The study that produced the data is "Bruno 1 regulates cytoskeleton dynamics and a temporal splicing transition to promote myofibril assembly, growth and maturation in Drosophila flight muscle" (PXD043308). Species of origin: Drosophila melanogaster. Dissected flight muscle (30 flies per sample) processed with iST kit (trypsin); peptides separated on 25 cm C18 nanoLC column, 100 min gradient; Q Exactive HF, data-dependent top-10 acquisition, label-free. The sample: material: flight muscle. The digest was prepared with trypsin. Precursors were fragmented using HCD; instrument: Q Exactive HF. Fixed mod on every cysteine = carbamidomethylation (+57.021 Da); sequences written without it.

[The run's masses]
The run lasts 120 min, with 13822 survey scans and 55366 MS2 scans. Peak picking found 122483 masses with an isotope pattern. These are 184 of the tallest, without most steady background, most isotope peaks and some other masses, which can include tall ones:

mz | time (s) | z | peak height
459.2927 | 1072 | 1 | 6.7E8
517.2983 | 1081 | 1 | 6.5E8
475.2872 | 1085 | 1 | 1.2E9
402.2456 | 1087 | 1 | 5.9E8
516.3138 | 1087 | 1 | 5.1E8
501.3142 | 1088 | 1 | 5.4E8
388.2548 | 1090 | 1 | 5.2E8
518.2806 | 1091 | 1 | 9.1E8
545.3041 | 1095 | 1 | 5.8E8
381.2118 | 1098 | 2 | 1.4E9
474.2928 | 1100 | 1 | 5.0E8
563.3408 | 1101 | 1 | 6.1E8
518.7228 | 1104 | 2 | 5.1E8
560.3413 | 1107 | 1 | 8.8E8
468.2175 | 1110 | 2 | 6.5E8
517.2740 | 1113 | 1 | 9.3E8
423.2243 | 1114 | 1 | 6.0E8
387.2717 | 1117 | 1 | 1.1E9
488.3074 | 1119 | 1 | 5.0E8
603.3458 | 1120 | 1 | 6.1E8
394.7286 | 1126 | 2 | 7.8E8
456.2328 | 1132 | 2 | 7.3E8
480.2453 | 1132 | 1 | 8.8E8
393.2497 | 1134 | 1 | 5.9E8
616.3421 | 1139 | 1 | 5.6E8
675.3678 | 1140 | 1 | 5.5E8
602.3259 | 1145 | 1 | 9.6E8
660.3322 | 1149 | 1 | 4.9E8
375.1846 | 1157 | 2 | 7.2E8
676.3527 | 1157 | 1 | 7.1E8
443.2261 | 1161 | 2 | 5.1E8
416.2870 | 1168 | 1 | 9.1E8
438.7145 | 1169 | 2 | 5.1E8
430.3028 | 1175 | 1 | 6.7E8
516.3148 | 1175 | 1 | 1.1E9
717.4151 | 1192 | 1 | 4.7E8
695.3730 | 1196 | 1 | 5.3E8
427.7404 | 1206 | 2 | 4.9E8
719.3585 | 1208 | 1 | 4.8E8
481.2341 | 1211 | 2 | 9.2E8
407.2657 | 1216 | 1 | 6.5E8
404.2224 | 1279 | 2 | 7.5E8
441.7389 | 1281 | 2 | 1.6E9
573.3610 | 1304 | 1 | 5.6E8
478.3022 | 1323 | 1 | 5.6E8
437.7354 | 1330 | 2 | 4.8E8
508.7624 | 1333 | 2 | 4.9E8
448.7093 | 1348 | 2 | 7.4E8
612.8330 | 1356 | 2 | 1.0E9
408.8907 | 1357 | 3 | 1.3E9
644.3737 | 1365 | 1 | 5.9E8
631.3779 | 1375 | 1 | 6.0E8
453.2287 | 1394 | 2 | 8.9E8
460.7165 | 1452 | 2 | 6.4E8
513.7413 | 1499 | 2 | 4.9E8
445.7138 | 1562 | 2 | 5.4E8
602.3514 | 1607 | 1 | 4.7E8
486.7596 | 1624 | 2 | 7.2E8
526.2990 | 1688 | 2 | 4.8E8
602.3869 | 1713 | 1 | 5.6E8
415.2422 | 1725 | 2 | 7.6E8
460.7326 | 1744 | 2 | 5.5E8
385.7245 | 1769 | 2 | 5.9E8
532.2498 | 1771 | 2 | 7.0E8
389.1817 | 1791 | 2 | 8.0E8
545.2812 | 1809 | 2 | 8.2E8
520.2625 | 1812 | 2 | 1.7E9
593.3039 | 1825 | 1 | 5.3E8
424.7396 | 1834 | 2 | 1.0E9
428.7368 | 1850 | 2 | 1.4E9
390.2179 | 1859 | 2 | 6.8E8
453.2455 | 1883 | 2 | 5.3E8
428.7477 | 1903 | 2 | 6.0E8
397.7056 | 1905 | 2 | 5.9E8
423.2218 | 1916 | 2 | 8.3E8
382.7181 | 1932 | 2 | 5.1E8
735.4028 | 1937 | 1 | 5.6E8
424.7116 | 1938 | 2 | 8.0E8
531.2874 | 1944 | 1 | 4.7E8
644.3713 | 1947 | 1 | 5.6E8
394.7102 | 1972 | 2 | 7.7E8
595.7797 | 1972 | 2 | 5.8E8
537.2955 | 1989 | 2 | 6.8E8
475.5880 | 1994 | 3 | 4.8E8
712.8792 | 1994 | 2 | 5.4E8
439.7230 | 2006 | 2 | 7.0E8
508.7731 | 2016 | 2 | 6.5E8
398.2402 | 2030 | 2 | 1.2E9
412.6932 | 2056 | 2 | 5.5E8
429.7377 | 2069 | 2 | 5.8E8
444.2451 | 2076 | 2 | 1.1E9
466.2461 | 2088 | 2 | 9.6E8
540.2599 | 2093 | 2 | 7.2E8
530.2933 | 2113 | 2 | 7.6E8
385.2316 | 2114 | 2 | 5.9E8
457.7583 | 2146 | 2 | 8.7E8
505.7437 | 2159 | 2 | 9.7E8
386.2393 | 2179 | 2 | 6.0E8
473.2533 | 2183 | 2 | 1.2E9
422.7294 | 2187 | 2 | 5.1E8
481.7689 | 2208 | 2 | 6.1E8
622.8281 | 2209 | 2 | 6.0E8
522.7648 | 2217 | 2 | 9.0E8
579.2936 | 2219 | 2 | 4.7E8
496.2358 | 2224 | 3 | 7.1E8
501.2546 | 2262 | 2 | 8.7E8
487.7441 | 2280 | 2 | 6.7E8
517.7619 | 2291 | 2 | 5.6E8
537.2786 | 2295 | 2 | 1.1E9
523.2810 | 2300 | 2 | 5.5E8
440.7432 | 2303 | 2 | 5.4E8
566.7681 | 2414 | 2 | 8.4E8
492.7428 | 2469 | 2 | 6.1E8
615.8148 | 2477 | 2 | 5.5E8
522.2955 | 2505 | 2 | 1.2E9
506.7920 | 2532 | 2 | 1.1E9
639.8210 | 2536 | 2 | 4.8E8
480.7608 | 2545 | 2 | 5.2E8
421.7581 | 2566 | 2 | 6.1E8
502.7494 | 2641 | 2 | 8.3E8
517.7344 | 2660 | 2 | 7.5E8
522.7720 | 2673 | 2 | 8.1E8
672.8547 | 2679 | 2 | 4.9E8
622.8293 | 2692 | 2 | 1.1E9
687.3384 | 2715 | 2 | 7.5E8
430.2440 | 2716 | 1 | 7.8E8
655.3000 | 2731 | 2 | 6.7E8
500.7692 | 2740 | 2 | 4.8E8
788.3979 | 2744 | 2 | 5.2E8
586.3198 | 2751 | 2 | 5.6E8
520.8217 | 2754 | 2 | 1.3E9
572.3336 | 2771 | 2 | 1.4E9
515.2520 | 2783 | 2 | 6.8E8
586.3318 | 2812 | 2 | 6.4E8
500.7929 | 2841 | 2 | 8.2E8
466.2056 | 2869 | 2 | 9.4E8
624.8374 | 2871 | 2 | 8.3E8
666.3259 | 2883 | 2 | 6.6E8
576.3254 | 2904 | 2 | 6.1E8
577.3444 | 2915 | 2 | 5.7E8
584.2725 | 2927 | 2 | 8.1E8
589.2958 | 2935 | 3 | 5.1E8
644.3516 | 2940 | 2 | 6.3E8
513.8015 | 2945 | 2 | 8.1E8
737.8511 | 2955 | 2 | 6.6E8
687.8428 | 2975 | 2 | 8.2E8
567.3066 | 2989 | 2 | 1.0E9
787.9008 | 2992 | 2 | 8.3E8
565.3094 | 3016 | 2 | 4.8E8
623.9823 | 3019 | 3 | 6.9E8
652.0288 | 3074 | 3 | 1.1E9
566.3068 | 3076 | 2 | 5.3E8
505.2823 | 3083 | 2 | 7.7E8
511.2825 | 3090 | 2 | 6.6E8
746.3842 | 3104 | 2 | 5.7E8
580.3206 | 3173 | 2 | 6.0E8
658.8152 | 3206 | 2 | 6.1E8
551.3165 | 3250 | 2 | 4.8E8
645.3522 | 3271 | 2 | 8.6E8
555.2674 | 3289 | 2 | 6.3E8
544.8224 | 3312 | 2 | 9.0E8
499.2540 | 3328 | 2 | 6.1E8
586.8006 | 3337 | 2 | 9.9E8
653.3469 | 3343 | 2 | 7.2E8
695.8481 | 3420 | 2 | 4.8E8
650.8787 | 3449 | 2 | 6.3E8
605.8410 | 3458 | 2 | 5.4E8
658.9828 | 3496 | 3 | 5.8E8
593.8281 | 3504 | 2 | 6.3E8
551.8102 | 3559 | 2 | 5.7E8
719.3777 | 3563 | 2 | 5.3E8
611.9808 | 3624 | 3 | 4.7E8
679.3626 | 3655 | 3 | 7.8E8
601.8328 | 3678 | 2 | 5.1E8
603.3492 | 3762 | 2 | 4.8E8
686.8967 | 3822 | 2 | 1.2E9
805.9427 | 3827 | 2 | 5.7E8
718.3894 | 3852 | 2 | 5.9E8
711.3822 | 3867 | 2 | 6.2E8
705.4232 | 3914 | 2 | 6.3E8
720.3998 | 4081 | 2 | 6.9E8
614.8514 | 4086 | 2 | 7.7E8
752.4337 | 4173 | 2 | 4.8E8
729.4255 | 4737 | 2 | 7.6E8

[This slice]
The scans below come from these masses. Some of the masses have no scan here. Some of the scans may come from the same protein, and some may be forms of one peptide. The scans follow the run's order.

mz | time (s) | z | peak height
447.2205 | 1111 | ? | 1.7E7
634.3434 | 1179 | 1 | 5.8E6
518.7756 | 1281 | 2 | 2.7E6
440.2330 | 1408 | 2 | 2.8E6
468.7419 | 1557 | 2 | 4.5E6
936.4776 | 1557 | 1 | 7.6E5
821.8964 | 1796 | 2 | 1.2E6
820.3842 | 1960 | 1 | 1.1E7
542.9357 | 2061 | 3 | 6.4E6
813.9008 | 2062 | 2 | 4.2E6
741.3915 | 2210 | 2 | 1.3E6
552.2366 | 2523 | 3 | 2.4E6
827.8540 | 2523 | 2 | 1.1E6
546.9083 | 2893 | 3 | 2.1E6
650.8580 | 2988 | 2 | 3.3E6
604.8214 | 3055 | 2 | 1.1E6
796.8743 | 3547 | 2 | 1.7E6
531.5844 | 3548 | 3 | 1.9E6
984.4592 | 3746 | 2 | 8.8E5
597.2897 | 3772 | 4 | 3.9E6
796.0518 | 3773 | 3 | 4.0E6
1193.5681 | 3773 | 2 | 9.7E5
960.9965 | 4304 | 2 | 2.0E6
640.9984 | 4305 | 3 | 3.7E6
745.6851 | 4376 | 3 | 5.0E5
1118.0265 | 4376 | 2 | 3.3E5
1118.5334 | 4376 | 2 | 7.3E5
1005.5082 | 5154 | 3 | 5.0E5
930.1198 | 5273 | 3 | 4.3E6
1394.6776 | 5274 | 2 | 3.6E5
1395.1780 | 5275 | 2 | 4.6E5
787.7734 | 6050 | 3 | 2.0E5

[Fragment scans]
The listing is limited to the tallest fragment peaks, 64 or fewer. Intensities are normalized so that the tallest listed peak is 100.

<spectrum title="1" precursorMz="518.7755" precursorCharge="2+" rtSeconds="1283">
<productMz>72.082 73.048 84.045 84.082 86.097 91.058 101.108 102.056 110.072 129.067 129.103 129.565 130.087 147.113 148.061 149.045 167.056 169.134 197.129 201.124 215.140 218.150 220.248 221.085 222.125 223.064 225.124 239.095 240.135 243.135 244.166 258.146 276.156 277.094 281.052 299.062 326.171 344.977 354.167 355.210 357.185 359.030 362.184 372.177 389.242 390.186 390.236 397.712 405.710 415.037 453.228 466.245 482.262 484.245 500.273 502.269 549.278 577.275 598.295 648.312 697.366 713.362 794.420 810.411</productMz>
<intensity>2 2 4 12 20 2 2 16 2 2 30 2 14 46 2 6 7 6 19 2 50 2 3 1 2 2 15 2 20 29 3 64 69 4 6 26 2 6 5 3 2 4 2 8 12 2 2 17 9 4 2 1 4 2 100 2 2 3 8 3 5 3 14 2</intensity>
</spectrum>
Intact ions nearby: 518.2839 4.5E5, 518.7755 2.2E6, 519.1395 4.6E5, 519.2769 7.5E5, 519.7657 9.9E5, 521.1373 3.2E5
Identified fragments:
a2: 215.140
y1: 147.113
y1-H2O: 129.103
b2: 243.135
Imm-L/I: 86.097
y7²⁺: 397.712
Imm-E: 102.056
b2-H2O: 225.124
y7: 794.420
y1-NH3: 130.087
Imm-K-NH3: 84.082
y5: 598.295
y6: 697.366
Imm-E-H2O: 84.045
internal-PVDQH: 577.275
internal-PVDQHA: 648.312
y3: 355.210
internal-EPV: 326.171
Imm-H: 110.072
Imm-K: 101.108
y2: 218.150
y2-NH3: 201.124
y8-H2O²⁺: 453.228
Imm-V: 72.082
y4-NH3: 466.245
Leading candidate: IEPVDQHAK
Match probability: 99%

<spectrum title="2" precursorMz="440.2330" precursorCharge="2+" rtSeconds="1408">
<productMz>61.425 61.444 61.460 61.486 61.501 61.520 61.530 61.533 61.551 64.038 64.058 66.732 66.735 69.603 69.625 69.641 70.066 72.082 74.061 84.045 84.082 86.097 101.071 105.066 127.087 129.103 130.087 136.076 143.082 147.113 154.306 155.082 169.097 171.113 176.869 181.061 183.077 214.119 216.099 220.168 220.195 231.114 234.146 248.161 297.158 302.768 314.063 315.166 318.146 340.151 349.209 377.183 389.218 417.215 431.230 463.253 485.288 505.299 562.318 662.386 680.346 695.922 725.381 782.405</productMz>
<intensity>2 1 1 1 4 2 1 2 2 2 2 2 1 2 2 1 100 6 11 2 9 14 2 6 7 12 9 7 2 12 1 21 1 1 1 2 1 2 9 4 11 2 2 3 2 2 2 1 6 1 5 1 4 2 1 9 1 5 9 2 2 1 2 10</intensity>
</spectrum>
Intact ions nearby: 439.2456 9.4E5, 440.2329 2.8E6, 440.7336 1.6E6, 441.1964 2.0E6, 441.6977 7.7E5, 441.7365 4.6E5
Identified fragments:
Imm-P: 70.066
b2: 155.082
y1: 147.113
y1-H2O: 129.103
Imm-T: 74.061
y7: 782.405
y1-NH3: 130.087
Imm-K-NH3: 84.082
internal-NT: 216.099
y4: 463.253
y5: 562.318
Imm-Y: 136.076
a2: 127.087
b3: 318.146
Imm-V: 72.082
y3: 349.209
a4: 389.218
y2: 248.161
b4: 417.215
internal-VNT-H2O: 297.158
y6: 725.381
internal-VN: 214.119
precursor-H2O²⁺: 431.230
internal-VNT: 315.166
internal-YVN: 377.183
Leading candidate: PGYVNTTK
Match probability: 99%

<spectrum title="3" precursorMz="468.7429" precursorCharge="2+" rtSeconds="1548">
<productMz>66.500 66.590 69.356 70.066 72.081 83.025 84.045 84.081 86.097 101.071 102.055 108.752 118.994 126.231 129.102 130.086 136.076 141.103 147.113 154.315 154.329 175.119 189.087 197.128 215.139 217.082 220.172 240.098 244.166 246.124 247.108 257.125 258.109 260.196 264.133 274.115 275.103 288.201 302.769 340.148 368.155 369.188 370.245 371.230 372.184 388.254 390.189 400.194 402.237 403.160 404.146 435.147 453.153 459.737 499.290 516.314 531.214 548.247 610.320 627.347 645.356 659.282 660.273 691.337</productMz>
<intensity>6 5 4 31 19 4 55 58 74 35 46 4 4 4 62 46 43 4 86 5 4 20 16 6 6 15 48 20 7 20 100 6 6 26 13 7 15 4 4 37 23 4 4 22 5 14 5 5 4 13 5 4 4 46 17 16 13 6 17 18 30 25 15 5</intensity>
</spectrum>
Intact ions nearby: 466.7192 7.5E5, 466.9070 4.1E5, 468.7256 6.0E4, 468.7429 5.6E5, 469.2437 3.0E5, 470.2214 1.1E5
Identified fragments:
y1: 147.113
Imm-L/I: 86.097
y1-H2O: 129.102
Imm-K-NH3: 84.081
Imm-E-H2O: 84.045
precursor-H2O²⁺: 459.737
y1-NH3: 130.086
Imm-E: 102.055
Imm-Y: 136.076
a1: 101.071
y5: 645.356
y2: 260.196
b5-H2O: 659.282
y3-NH3: 371.230
internal-EQ-H2O: 240.098
y5-H2O: 627.347
y4-NH3: 499.290
y4: 516.314
b2-NH3: 275.103
y3: 388.254
b3-H2O: 403.160
a2: 264.133
b4-H2O: 531.214
b2-H2O: 274.115
internal-EQ: 258.109
internal-QQ: 257.125
b3-NH3: 404.146
y3-H2O: 370.245
Leading candidate: QYEQQIK
Match probability: 98%

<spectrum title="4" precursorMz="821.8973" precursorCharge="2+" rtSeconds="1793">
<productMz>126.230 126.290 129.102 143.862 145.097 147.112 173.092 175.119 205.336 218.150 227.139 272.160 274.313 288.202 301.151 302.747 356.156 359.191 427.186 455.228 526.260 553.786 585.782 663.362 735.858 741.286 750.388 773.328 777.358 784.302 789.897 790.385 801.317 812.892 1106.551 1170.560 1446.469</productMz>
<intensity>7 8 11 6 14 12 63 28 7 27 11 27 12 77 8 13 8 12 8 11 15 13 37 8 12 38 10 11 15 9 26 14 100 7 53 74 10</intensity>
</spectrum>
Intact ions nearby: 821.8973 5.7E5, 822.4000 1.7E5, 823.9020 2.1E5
Identified fragments:
y11: 1170.560
b2: 173.092
y11²⁺: 585.782
b3: 272.160
y2: 218.150
precursor-CH4SO²⁺: 789.897
a2: 145.097
y11-CH4SO²⁺: 553.786
y14²⁺: 735.858
y1: 147.112
b4: 359.191
y1-H2O: 129.102
b5-H2O: 455.228
y7: 750.388
internal-VSN: 301.151
internal-SNPG: 356.156
y6: 663.362
precursor-H2O²⁺: 812.892
Leading candidate: TAVSNPGEHSAM(ox)QVAK
Match probability: 99%

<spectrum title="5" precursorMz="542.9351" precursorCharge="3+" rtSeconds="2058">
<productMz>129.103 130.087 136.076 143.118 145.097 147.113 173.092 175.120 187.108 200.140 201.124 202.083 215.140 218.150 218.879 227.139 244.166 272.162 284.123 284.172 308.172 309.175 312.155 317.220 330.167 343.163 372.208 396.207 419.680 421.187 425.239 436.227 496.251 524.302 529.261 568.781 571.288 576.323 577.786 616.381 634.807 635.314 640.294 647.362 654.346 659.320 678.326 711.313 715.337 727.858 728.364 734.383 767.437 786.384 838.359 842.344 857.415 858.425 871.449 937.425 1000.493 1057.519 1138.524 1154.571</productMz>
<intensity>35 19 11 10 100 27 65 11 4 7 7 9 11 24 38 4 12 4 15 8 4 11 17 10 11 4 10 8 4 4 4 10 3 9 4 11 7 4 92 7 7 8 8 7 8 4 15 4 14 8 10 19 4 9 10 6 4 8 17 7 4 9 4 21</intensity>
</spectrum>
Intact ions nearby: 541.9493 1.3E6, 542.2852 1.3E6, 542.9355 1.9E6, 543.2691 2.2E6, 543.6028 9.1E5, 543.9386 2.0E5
Relative to scan 4, this peptide measures about 16.00 Da lighter. The peaks in common include that scan's b2, b3, y1 and y2. Shifted by that mass, divided by the ion's charge: scan 4's y6 to 647.362, y7 to 734.383, y11 to 1154.571, y11²⁺ to 577.786, y14²⁺ to 727.858.
Identified fragments:
a2: 145.097
y11²⁺: 577.786
b2: 173.092
y1-H2O: 129.103
y1: 147.113
y2: 218.150
y11: 1154.571
y1-NH3: 130.087
y7: 734.383
y8: 871.449
internal-PGE: 284.123
y13²⁺: 678.326
a3: 244.166
y11-H2O²⁺: 568.781
y3: 317.220
y8²⁺: 436.227
y14²⁺ iso1: 728.364
internal-SN: 202.083
y10: 1057.519
y12²⁺ iso1: 635.314
y14²⁺: 727.858
y2-H2O: 200.140
y12²⁺: 634.807
y2-NH3: 201.124
y6: 647.362
b3: 272.162
y10²⁺: 529.261
internal-PGEH: 421.187
y5: 576.323
y9: 1000.493
internal-VS: 187.108
Leading candidate: TAVSNPGEHSAMQVAK
Match probability: 99%

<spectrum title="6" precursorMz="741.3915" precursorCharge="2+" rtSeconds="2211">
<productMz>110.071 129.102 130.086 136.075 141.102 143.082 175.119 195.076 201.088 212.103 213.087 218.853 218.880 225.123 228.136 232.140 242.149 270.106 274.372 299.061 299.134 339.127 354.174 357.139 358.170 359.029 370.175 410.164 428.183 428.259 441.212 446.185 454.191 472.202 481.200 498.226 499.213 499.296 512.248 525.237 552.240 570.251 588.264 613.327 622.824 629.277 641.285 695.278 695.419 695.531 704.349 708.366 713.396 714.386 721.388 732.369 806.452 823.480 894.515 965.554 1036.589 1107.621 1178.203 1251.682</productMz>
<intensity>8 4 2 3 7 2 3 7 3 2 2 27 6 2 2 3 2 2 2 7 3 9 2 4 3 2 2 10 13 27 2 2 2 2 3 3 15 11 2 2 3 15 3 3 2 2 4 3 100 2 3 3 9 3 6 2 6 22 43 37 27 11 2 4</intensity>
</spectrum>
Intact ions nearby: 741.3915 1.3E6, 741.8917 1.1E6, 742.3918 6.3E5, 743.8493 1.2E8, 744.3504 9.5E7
Identified fragments:
y7: 695.419
y9: 894.515
y10: 965.554
y11: 1036.589
y4: 428.259
y8: 823.480
b7-H2O: 570.251
b6-H2O: 499.213
b5-H2O: 428.183
y5: 499.296
y12: 1107.621
y8-NH3: 806.452
b8-H2O: 641.285
y14: 1251.682
b4-H2O: 357.139
y1: 175.119
b7: 588.264
y2: 232.140
b2-H2O: 213.087
b3-H2O: 270.106
internal-AA: 143.082
b5: 446.185
Leading candidate: ETGSAAAAQPVAPVGR
Match probability: 99%

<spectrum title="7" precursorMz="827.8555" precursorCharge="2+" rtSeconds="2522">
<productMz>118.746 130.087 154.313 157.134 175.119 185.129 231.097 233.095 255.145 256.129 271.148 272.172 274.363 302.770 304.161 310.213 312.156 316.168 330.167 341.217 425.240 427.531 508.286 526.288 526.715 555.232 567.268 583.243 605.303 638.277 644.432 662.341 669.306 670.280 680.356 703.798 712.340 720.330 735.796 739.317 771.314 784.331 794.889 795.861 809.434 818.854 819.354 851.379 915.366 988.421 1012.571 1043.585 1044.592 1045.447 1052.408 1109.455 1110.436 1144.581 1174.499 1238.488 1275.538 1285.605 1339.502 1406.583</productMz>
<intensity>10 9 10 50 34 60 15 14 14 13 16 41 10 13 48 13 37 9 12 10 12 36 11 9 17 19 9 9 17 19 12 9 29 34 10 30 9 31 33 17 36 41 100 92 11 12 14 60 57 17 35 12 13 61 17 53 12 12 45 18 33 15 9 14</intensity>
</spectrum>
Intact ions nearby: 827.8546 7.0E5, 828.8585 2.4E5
Identified fragments:
precursor-CH4SO²⁺: 795.861
y9-CH4SO: 1045.447
b2: 185.129
y7: 915.366
y9: 1109.455
a2: 157.134
y10-CH4SO: 1174.499
y6: 784.331
y2: 272.172
y13²⁺: 771.314
y1: 175.119
y11²⁺: 670.280
y12²⁺: 735.796
y11-CH4SO: 1275.538
y6-CH4SO: 720.330
y12-CH4SO²⁺: 703.798
y5: 669.306
y11-CH4SO²⁺: 638.277
y9²⁺: 555.232
y10: 1238.488
y5-CH4SO: 605.303
y8²⁺: 526.715
y13-CH4SO²⁺: 739.317
y12-CH4SO: 1406.583
precursor-NH3²⁺: 819.354
y2-NH3: 255.145
precursor-H2O²⁺: 818.854
b3: 316.168
Leading candidate: IAMTEGHMDSYM(ox)PR
Match probability: 99%

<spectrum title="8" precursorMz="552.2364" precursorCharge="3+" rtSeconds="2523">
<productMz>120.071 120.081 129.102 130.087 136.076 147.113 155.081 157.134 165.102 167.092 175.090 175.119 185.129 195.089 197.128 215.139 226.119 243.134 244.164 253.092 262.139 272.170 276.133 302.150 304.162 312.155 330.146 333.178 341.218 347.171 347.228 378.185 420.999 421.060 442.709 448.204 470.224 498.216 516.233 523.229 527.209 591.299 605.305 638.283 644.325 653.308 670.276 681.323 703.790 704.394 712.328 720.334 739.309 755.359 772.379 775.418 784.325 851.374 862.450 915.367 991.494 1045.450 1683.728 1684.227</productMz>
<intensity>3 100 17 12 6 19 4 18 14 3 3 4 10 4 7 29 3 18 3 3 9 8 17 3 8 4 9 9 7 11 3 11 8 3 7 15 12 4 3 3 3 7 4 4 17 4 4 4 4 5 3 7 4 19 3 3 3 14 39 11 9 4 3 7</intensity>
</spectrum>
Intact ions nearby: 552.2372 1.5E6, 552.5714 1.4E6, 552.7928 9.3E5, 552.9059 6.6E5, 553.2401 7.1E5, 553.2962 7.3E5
The same neutral mass as scan 7, in a different charge state and at about the same time. A modification may sit on another residue here, which would move the fragments between the two sites. The peaks in common include that scan's b2, y1, y2, y7 and y11²⁺.
Identified fragments:
a2: 157.134
y7-CH4SO: 851.374
y7: 915.367
b2: 185.129
y2: 272.170
Imm-Y: 136.076
y1: 175.119
y9-CH4SO: 1045.450
y5: 653.308
y11²⁺: 670.276
Leading candidate: IAMTEGHM(ox)DSYMPR
Match probability: 55%
Competing matches: IAMTEGHMDSYM(ox)PR, 35%
Looks chimeric with: LESAIDESIK, charge 2, m/z 552.79; its peaks: y1 147.113, b2 243.134, y3 347.228, y5 591.299, y7 775.418, y8 862.450, y9 991.494

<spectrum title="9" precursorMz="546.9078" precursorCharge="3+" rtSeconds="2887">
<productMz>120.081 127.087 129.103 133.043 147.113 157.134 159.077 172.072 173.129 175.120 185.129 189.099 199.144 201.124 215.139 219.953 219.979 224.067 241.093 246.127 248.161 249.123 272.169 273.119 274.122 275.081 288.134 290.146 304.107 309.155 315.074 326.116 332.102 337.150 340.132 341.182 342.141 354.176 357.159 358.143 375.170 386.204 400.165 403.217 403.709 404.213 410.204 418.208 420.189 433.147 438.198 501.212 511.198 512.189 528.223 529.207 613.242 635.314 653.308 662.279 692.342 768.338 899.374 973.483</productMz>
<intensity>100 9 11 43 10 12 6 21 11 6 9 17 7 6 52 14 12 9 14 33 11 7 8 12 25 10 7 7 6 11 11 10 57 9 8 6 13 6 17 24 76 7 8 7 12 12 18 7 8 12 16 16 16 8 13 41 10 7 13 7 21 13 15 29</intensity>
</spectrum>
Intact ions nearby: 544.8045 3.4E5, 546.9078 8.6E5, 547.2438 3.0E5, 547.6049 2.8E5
Compared with scan 7, this peptide measures about 15.99 Da lighter. Shared peaks include scan 7's b2, y1 and y2. Shifted by that mass, divided by the ion's charge: that scan's y5 to 653.308, y6 to 768.338, y7 to 899.374, y11²⁺ to 662.279.
Identified fragments:
y7: 899.374
y6: 768.338
b10-H2O²⁺: 528.223
y5: 653.308
a2: 157.134
b2: 185.129
y2: 272.169
y3: 403.217
y11²⁺: 662.279
y1: 175.120
Leading candidate: IAMTEGHMDSYMPR
Match probability: 90%

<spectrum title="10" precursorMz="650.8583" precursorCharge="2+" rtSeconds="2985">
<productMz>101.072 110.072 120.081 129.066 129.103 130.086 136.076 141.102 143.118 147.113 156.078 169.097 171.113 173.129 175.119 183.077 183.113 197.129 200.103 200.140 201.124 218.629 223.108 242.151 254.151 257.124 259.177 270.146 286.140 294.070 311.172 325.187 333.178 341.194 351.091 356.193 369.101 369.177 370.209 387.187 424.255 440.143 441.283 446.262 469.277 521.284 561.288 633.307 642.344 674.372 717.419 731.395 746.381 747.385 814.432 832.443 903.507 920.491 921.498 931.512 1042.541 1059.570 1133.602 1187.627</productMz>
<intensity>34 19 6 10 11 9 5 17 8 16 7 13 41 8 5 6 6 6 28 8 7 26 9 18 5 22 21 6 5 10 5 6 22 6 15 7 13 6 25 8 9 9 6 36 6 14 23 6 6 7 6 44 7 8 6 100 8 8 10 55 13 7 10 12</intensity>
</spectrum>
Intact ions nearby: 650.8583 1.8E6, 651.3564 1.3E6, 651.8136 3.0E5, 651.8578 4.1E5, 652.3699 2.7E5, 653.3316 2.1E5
Identified fragments:
y8: 832.443
y9: 931.512
y7: 731.395
b2: 171.113
y4: 446.262
Imm-Q: 101.072
internal-AQ: 200.103
b4: 370.209
y5: 561.288
y3: 333.178
internal-GAQ: 257.124
b3: 242.151
y1: 147.113
y10-H2O²⁺: 521.284
y10-NH3: 1042.541
y12: 1187.627
y1-H2O: 129.103
internal-GA: 129.066
y1-NH3: 130.086
a2: 143.118
internal-TGID: 387.187
internal-VT-CO: 173.129
internal-GAQV: 356.193
internal-VT: 201.124
y10: 1059.570
y6: 674.372
internal-VT-H2O: 183.113
a5: 441.283
precursor-NH3²⁺: 642.344
y8-H2O: 814.432
b5: 469.277
internal-GID: 286.140
Leading candidate: LGAQVTGIDLGEK
Match probability: 99%

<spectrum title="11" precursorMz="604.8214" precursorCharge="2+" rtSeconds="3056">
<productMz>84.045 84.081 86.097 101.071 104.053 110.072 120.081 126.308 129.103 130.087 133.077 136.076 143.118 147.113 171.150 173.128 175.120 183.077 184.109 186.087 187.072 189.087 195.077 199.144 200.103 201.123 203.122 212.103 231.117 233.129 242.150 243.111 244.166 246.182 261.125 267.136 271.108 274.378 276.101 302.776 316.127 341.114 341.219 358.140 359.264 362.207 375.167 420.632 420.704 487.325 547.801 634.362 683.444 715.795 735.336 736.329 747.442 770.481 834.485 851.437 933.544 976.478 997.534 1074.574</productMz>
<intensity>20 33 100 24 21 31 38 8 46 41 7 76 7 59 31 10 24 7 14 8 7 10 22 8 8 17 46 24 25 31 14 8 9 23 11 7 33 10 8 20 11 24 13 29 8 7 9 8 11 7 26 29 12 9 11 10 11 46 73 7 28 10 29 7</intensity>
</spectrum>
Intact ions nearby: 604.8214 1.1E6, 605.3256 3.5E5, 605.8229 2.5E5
Identified fragments:
Imm-L/I: 86.097
Imm-Y: 136.076
y7: 834.485
y1: 147.113
y7-CH4SO: 770.481
y1-H2O: 129.103
y1-NH3: 130.087
Imm-K-NH3: 84.081
internal-PY-CO: 233.129
y8: 997.534
b3-NH3: 358.140
y5: 634.362
y8-CH4SO: 933.544
y9²⁺: 547.801
Imm-Q: 101.071
b2: 212.103
y2: 246.182
b2-NH3: 195.077
Imm-M: 104.053
Imm-Q-NH3: 84.045
internal-SL: 201.123
internal-QL: 242.150
a2: 184.109
internal-QLV: 341.219
y6-CH4SO: 683.444
internal-PY: 261.125
y6: 747.442
internal-SL-CO: 173.128
b3: 375.167
internal-M(ox)Q: 276.101
y3: 359.264
y4: 487.325
Leading candidate: NPYSLM(ox)QLVK
Match probability: 99%

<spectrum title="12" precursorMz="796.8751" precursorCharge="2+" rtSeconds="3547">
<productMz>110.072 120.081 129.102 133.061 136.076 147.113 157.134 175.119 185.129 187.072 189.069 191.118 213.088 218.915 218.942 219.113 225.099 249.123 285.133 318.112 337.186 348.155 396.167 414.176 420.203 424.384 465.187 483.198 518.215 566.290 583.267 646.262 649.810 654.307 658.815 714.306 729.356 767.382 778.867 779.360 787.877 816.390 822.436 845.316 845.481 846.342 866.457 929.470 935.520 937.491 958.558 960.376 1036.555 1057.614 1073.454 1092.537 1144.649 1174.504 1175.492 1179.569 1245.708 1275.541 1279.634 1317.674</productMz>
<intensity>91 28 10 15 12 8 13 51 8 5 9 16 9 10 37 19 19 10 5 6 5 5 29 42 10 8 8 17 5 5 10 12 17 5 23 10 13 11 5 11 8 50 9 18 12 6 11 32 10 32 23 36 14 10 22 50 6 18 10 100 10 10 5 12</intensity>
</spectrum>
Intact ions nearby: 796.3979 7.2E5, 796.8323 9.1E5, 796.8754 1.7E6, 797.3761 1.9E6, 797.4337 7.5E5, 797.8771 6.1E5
Identified fragments:
y9: 1179.569
Imm-H: 110.072
y1: 175.119
y6: 816.390
y8: 1092.537
b3: 414.176
y7: 929.470
b3-H2O: 396.167
Imm-F: 120.081
y10²⁺: 658.815
internal-HS: 225.099
b4-H2O: 483.198
y10-H2O²⁺: 649.810
y5: 729.356
b5-H2O: 646.262
Imm-Y: 136.076
a2: 249.123
internal-FH: 285.133
y4: 566.290
Leading candidate: EFHSYISYYLDR
Match probability: 99%
Looks chimeric with: MGETTIDMMYGGMR, charge 2, m/z 796.83; its peaks: b2 189.069, b3 318.112, y4 420.203, y5 583.267, y6 714.306, y8 960.376, y9 1073.454, y10 1174.504

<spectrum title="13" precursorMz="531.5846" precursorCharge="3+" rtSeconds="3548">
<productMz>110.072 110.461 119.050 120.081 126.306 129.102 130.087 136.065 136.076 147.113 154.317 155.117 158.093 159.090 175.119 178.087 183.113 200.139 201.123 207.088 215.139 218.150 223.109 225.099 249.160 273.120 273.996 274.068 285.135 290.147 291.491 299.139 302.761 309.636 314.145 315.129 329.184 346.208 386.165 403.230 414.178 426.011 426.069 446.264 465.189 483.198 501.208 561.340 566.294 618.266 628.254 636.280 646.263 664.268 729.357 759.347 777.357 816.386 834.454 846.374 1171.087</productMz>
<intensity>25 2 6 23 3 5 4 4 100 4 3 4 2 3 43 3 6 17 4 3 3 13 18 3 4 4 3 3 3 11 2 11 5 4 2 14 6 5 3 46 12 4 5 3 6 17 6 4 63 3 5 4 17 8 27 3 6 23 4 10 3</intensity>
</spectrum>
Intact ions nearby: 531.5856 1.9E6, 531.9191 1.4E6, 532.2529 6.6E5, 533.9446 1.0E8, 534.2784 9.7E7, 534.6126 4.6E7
The same neutral mass as scan 12, in a different charge state and at about the same time. Recurring here: that scan's b3, y1, y4, y5 and y6.
Identified fragments:
Imm-Y: 136.076
y4: 566.294
y3: 403.230
y1: 175.119
y5: 729.357
Imm-H: 110.072
Imm-F: 120.081
y6: 816.386
b5-H2O: 646.263
b4-H2O: 483.198
b3: 414.178
y2: 290.147
b7-H2O: 846.374
b5: 664.268
b6: 777.357
b4: 501.208
internal-IS-H2O: 183.113
internal-IS: 201.123
a5: 636.280
y2-NH3: 273.120
internal-HS: 225.099
internal-FH: 285.135
b6-H2O: 759.347
internal-HS-H2O: 207.088
y1-NH3: 158.093
Leading candidate: EFHSYISYYLDR
Match probability: 99%

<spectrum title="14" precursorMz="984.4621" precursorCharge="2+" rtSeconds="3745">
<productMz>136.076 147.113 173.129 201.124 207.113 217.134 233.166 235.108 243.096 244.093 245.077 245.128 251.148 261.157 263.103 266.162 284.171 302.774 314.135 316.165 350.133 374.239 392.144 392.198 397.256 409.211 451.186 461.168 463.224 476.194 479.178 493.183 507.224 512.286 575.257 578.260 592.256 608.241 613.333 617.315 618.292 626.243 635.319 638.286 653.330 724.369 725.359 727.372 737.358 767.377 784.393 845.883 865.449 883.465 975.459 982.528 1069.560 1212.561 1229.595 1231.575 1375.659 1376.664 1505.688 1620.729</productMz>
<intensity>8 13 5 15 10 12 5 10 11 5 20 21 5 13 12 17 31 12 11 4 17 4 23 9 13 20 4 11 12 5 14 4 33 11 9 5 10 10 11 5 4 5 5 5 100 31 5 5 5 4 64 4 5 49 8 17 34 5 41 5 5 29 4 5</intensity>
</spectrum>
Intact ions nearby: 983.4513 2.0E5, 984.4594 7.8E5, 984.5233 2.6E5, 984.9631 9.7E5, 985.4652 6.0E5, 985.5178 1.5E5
Identified fragments:
y7: 784.393
y8: 883.465
y11: 1229.595
y10: 1069.560
y2: 284.171
y12: 1376.664
internal-FDE: 392.144
internal-DE: 245.077
y2-H2O: 266.162
y9: 982.528
internal-SFD: 350.133
b2: 201.124
internal-SFDE: 479.178
y1: 147.113
y3: 397.256
internal-FD: 263.103
b4: 463.224
y5: 613.333
y4: 512.286
internal-SF: 235.108
internal-SF-CO: 207.113
b5: 592.256
precursor-H2O²⁺: 975.459
y11-NH3: 1212.561
y6: 727.372
internal-IH: 251.148
y8-H2O: 865.449
a2: 173.129
y14: 1620.729
y7-NH3: 767.377
y13: 1505.688
Leading candidate: ISFDEFCSVVGNTDIHK
Match probability: 99%

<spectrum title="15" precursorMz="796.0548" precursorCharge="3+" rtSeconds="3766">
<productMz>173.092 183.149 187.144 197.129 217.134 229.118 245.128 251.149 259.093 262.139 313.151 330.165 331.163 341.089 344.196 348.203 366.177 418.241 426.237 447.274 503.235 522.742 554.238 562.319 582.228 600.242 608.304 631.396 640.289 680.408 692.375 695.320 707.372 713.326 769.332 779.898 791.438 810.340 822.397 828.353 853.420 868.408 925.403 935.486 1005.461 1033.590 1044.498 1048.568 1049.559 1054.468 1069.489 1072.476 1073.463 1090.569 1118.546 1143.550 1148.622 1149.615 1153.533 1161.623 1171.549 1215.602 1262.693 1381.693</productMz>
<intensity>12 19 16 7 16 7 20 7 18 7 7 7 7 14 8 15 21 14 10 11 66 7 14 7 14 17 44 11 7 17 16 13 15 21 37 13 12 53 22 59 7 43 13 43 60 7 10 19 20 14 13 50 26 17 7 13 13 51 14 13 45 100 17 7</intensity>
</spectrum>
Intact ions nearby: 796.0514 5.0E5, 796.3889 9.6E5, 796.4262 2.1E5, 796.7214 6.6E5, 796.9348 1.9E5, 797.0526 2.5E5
Identified fragments:
y10: 1215.602
y8²⁺: 503.235
y8: 1005.461
b7: 828.353
b7-H2O: 810.340
b9: 1072.476
b10: 1171.549
y10²⁺: 608.304
y7: 868.408
y6: 769.332
b6: 713.326
internal-HLD: 366.177
internal-PF: 245.128
b5: 600.242
internal-PF-CO: 217.134
internal-PIH: 348.203
b9-H2O: 1054.468
b5-H2O: 582.228
b10-H2O: 1153.533
y13²⁺: 779.898
a10: 1143.550
b6-H2O: 695.320
b8: 925.403
y3-H2O²⁺: 173.092
internal-VPIH: 447.274
internal-PFV: 344.196
internal-LD: 229.118
internal-VP: 197.129
y5: 640.289
y2: 262.139
internal-HL: 251.149
b12: 1381.693
y9: 1118.546
Leading candidate: EGFEHLDPFVPIHVENYTDK
Match probability: 90%
Looks chimeric with: TAGTLTIIDTGIGMTK, charge 2, m/z 796.93; its peaks: b4 331.163, y7 707.372, y9 935.486, y10 1048.568, y11 1149.615

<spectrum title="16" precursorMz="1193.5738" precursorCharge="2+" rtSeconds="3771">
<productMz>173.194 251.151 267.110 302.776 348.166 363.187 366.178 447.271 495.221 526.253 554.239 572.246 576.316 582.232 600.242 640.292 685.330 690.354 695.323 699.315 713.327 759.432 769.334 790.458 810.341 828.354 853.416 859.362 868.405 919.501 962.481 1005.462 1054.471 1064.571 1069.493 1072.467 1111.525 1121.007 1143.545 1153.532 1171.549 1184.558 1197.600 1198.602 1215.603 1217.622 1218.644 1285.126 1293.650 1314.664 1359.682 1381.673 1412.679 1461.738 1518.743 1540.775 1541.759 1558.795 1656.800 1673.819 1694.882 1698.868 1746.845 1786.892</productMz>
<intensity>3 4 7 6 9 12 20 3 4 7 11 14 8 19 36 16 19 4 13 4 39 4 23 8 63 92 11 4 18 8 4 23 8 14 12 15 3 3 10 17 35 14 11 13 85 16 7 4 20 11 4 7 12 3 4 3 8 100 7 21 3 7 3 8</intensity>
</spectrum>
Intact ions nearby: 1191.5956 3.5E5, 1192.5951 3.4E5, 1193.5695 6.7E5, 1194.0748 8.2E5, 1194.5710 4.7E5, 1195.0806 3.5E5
The same neutral mass as scan 15, in a different charge state and at about the same time. Recurring here: that scan's b9, b10, b12, y5, y6, y7, y8 and y10.
Identified fragments:
y13: 1558.795
b7: 828.354
y10: 1215.603
b7-H2O: 810.341
b6: 713.327
b5: 600.242
b10: 1171.549
y8: 1005.462
y6: 769.334
y14: 1673.819
internal-HLD: 366.178
b5-H2O: 582.232
a6: 685.330
y7: 868.405
b10-H2O: 1153.532
y5: 640.292
b9: 1072.467
a5: 572.246
precursor-H2O²⁺: 1184.558
b6-H2O: 695.323
y10-H2O iso1: 1198.602
y3: 363.187
y10-H2O: 1197.600
y11: 1314.664
a10: 1143.545
y13-NH3: 1541.759
b9-H2O: 1054.471
y15: 1786.892
internal-PIHVE: 576.316
internal-EH: 267.110
y14-NH3: 1656.800
b12: 1381.673
y4: 526.253
y16²⁺: 962.481
internal-PIHVEN: 690.354
internal-HL: 251.151
internal-EHLD: 495.221
b13: 1518.743
b19-H2O²⁺: 1111.525
b15: 1746.845
y13-H2O: 1540.775
internal-VPIH: 447.271
y12: 1461.738
Leading candidate: EGFEHLDPFVPIHVENYTDK
Match probability: 99%

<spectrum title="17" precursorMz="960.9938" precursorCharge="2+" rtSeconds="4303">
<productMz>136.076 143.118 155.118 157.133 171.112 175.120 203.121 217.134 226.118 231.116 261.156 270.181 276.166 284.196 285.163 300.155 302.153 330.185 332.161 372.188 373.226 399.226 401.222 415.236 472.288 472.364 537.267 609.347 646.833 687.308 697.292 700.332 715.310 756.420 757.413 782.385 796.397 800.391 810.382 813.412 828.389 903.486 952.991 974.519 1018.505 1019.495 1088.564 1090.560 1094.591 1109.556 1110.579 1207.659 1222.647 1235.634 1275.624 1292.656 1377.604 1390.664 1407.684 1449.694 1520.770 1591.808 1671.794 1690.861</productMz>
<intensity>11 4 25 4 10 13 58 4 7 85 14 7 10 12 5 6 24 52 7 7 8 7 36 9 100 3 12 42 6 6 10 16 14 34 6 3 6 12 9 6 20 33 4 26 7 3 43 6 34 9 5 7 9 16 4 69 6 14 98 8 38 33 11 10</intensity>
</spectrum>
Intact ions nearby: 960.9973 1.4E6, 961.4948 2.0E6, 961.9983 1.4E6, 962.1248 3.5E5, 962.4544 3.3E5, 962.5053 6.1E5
Identified fragments:
y4: 472.288
y12: 1407.684
b2: 231.116
y11: 1292.656
a2: 203.121
b3: 330.185
y9: 1088.564
y5: 609.347
y13: 1520.770
b4: 401.222
y6: 756.420
y14: 1591.808
y7: 903.486
y8: 974.519
internal-MVA: 302.153
y10: 1235.634
y12-NH3: 1390.664
y1: 175.120
internal-VAI: 284.196
internal-VA: 171.112
y15: 1690.861
y2: 276.166
internal-MVAI: 415.236
b13: 1449.694
a4: 373.226
internal-VAID: 399.226
b10: 1018.505
y11²⁺: 646.833
y14²⁺: 796.397
internal-AID: 300.155
internal-VA-CO: 143.118
y11-NH3: 1275.624
Leading candidate: VMVAIDGFNAFFHPVTR
Match probability: 99%
Looks chimeric with: EYGLDHLPALIYFENK, charge 2, m/z 961.49; its peaks: y2 261.156, y4 537.267, y5 700.332, b6 715.310, y6 813.412, b7 828.389, y9 1094.591, b11 1222.647

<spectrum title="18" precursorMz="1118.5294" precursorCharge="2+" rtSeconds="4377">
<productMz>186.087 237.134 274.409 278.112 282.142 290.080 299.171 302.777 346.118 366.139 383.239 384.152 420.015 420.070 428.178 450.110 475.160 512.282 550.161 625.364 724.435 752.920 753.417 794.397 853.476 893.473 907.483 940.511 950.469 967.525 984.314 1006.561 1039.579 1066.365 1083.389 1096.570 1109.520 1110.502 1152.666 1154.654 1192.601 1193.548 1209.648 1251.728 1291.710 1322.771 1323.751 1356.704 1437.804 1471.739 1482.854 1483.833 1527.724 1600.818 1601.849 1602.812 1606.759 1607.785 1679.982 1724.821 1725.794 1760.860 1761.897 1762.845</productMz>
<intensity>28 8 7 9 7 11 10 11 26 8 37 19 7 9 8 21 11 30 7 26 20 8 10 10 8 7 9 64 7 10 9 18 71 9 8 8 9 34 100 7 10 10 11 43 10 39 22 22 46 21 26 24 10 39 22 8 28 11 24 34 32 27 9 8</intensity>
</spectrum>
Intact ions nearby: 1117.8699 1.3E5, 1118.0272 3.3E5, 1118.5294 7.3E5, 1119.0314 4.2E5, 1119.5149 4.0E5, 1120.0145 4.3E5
Identified fragments:
y10: 1152.666
y9: 1039.579
y8: 940.511
y13: 1437.804
y11: 1251.728
y12: 1322.771
y3: 383.239
y4: 512.282
b2: 186.087
b3: 346.118
y5: 625.364
internal-CEC: 450.110
y6: 724.435
internal-CE: 290.080
b4: 475.160
b8: 984.314
precursor-NH3²⁺: 1109.520
b9-NH3: 1066.365
b9: 1083.389
y7: 853.476
internal-HV: 237.134
Leading candidate: ANCECYDAVIVSEVLEHVK at M+1
Match probability: 99%

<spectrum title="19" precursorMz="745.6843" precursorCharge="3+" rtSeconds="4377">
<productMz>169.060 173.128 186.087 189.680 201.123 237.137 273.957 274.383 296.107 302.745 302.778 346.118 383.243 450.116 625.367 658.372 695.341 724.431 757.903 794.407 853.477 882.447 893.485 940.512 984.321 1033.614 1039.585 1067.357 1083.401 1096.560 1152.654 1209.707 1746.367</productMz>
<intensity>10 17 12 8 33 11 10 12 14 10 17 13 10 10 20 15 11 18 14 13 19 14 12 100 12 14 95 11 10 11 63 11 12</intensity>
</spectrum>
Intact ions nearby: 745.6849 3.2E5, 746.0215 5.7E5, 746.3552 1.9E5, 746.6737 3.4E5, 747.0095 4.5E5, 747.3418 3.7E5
Identified fragments:
y8: 940.512
y9: 1039.585
y10: 1152.654
y5: 625.367
y7: 853.477
y6: 724.431
b3: 346.118
b8: 984.321
b2: 186.087
internal-HV: 237.137
b9: 1083.401
y3: 383.243
b2-NH3: 169.060
Leading candidate: ANCECYDAVIVSEVLEHVK
Match probability: 99%

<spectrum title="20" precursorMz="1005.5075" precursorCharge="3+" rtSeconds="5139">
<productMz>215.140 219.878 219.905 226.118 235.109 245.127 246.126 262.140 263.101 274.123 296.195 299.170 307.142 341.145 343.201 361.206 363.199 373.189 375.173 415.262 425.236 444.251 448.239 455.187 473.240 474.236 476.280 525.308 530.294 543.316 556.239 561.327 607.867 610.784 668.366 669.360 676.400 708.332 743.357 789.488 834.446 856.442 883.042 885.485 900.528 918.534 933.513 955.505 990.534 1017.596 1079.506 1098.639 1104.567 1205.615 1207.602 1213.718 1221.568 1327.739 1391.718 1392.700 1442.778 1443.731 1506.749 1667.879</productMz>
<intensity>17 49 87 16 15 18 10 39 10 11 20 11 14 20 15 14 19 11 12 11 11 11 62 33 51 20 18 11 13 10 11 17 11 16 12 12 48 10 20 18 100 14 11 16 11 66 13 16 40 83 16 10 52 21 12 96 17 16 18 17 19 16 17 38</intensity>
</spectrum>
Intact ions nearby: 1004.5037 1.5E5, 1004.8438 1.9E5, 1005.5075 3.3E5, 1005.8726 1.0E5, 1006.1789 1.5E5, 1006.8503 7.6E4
Identified fragments:
y7: 834.446
y4: 448.239
y10: 1104.567
internal-PFLD: 473.240
y9: 990.534
y2: 262.140
y11: 1205.615
b3-H2O: 296.195
internal-TQPF: 474.236
y12: 1391.718
y13: 1506.749
y5: 561.327
y3-H2O: 343.201
y3: 361.206
y8: 933.513
b4: 415.262
b8: 900.528
b5-H2O: 525.308
internal-TLTQ: 444.251
internal-QPF: 373.189
b5: 543.316
Leading candidate: VTLTQPFLDITNYDWTNGVCILSVDK at M+2
Match probability: 90%
Competing matches: VTLTQPFLDITN(deam)YDWTNGVCILSVDK at M+1, 5%

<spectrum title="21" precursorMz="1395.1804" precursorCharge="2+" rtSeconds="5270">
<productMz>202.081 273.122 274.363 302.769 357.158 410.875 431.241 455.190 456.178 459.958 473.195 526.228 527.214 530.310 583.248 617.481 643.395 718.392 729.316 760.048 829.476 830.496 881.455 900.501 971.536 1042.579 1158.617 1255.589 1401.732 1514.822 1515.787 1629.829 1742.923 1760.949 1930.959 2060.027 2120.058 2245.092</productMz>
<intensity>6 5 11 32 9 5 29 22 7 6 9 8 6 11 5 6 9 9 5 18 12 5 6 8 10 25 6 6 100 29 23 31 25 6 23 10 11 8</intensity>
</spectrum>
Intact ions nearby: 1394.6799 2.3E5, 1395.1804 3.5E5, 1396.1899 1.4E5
Identified fragments:
y12: 1401.732
y14: 1629.829
y3: 431.241
y13: 1514.822
y9: 1042.579
y15: 1742.923
y17: 1930.959
b5-H2O: 455.190
y6: 829.476
y4: 530.310
y8: 971.536
y18: 2060.027
b5: 473.195
y5: 643.395
y7: 900.501
b6-H2O: 526.228
y20: 2245.092
b5-NH3: 456.178
b6-NH3: 527.214
internal-SN: 202.081
b7-H2O: 583.248
b8: 729.316
Leading candidate: EASNAAGQEGMIDLPFDAAAWLVHFK at M+1
Match probability: 99%

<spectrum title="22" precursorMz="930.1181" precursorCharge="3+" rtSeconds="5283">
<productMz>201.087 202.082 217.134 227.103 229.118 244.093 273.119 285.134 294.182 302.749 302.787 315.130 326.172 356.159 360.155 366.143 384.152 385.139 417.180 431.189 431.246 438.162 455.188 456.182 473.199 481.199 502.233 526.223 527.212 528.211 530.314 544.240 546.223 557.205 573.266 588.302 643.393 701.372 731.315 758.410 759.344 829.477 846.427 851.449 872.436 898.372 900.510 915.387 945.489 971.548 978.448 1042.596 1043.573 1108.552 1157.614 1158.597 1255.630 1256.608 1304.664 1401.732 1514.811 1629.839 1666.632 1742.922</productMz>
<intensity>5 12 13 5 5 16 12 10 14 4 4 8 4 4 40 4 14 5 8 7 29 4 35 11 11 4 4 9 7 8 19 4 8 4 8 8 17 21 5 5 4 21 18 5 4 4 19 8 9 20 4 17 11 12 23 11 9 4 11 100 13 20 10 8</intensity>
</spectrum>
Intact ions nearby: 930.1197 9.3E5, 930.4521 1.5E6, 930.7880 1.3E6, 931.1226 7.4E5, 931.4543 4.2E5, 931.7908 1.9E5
Identified fragments:
y12: 1401.732
internal-PFD: 360.155
b5-H2O: 455.188
y3: 431.246
y10: 1157.614
y6: 829.477
y12²⁺: 701.372
y14: 1629.839
y8: 971.548
y4: 530.314
y7: 900.510
y5: 643.393
y9: 1042.596
b4-H2O: 384.152
y2: 294.182
y13: 1514.811
internal-SN: 202.082
internal-ASN: 273.119
b5: 473.199
y21²⁺: 1158.597
y11: 1304.664
internal-HF: 285.134
b6-H2O: 526.223
internal-PFDAAA: 573.266
b10: 915.387
internal-GQE: 315.130
internal-GMID: 417.180
y15: 1742.922
b6-NH3: 527.212
internal-ID: 229.118
b2: 201.087
b4-NH3: 385.139
internal-PFDAA: 502.233
b6: 544.240
internal-DLP: 326.172
Leading candidate: EASNAAGQEGMIDLPFDAAAWLVHFK
Match probability: 99%

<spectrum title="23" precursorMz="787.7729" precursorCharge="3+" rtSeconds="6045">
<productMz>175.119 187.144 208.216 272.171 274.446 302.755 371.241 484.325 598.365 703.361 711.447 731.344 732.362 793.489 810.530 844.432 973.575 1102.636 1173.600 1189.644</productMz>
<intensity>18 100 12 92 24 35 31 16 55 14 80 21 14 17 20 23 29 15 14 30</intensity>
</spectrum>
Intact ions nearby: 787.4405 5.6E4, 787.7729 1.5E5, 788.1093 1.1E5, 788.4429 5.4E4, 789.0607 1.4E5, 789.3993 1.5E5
Identified fragments:
a2: 187.144
y2: 272.171
y6: 711.447
y5: 598.365
y3: 371.241
y10: 1189.644
y8: 973.575
y7: 810.530
y1: 175.119
y7-NH3: 793.489
y4: 484.325
y9: 1102.636
b6: 732.362
Leading candidate: TIPSWFGGVLLSEYVLNLVPR at M+1
Match probability: 99%

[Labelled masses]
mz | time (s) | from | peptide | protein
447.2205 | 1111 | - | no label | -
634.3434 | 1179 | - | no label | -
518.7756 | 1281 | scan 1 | IEPVDQHAK | Coq3
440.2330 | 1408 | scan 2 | PGYVNTTK | Coq3
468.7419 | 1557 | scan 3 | QYEQQIK | mRpS29
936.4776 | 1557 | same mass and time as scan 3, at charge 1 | QYEQQIK | mRpS29
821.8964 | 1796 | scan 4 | TAVSNPGEHSAM(ox)QVAK | mRpS29
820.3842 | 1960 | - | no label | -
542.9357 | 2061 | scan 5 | TAVSNPGEHSAMQVAK | mRpS29
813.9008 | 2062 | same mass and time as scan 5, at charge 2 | TAVSNPGEHSAMQVAK | mRpS29
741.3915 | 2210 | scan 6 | ETGSAAAAQPVAPVGR | RE23670p (Q8SZ15)
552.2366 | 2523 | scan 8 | IAMTEGHM(ox)DSYMPR (site uncertain) | mRpS29
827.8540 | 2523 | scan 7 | IAMTEGHMDSYM(ox)PR | mRpS29
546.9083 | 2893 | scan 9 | IAMTEGHMDSYMPR | mRpS29
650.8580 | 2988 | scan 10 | LGAQVTGIDLGEK | Coq3
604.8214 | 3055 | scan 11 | NPYSLM(ox)QLVK | mRpS29
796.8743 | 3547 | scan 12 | EFHSYISYYLDR | mRpS29
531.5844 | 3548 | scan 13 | EFHSYISYYLDR | mRpS29
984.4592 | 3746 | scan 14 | ISFDEFCSVVGNTDIHK | CanB2 (or a close relative)
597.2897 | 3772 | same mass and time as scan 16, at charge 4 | EGFEHLDPFVPIHVENYTDK | mRpS29
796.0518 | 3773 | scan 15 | EGFEHLDPFVPIHVENYTDK | mRpS29
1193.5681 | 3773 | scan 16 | EGFEHLDPFVPIHVENYTDK | mRpS29
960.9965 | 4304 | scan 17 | VMVAIDGFNAFFHPVTR | mRpS29
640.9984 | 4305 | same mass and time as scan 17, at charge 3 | VMVAIDGFNAFFHPVTR | mRpS29
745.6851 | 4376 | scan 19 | ANCECYDAVIVSEVLEHVK | Coq3
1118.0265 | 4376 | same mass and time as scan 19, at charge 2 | ANCECYDAVIVSEVLEHVK | Coq3
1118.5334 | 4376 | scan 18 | ANCECYDAVIVSEVLEHVK at M+1 | Coq3
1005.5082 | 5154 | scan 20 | VTLTQPFLDITNYDWTNGVCILSVDK at M+2 | mRpS29
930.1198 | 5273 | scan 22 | EASNAAGQEGMIDLPFDAAAWLVHFK | mRpS29
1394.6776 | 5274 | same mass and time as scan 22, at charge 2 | EASNAAGQEGMIDLPFDAAAWLVHFK | mRpS29
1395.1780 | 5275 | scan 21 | EASNAAGQEGMIDLPFDAAAWLVHFK at M+1 | mRpS29
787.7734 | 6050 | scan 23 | TIPSWFGGVLLSEYVLNLVPR at M+1 | Coq3

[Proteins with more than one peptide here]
- Scans 1, 2, 10, 18, 19 and 23: 5 peptides of SD02225p (Coq3, Q95R84). These scans cover residues 27-34, 58-70, 94-121 and 148-168 of its 252 residues.
- Scans 3, 4, 5, 7, 8, 9, 11, 12, 13, 15, 16, 17, 20, 21 and 22: 9 peptides of Small ribosomal subunit protein mS29 (mRpS29, Q9W253). These scans cover residues 44-59, 80-86, 161-186, 254-270, 284-323, 329-360 and 381-390 of its 392 residues.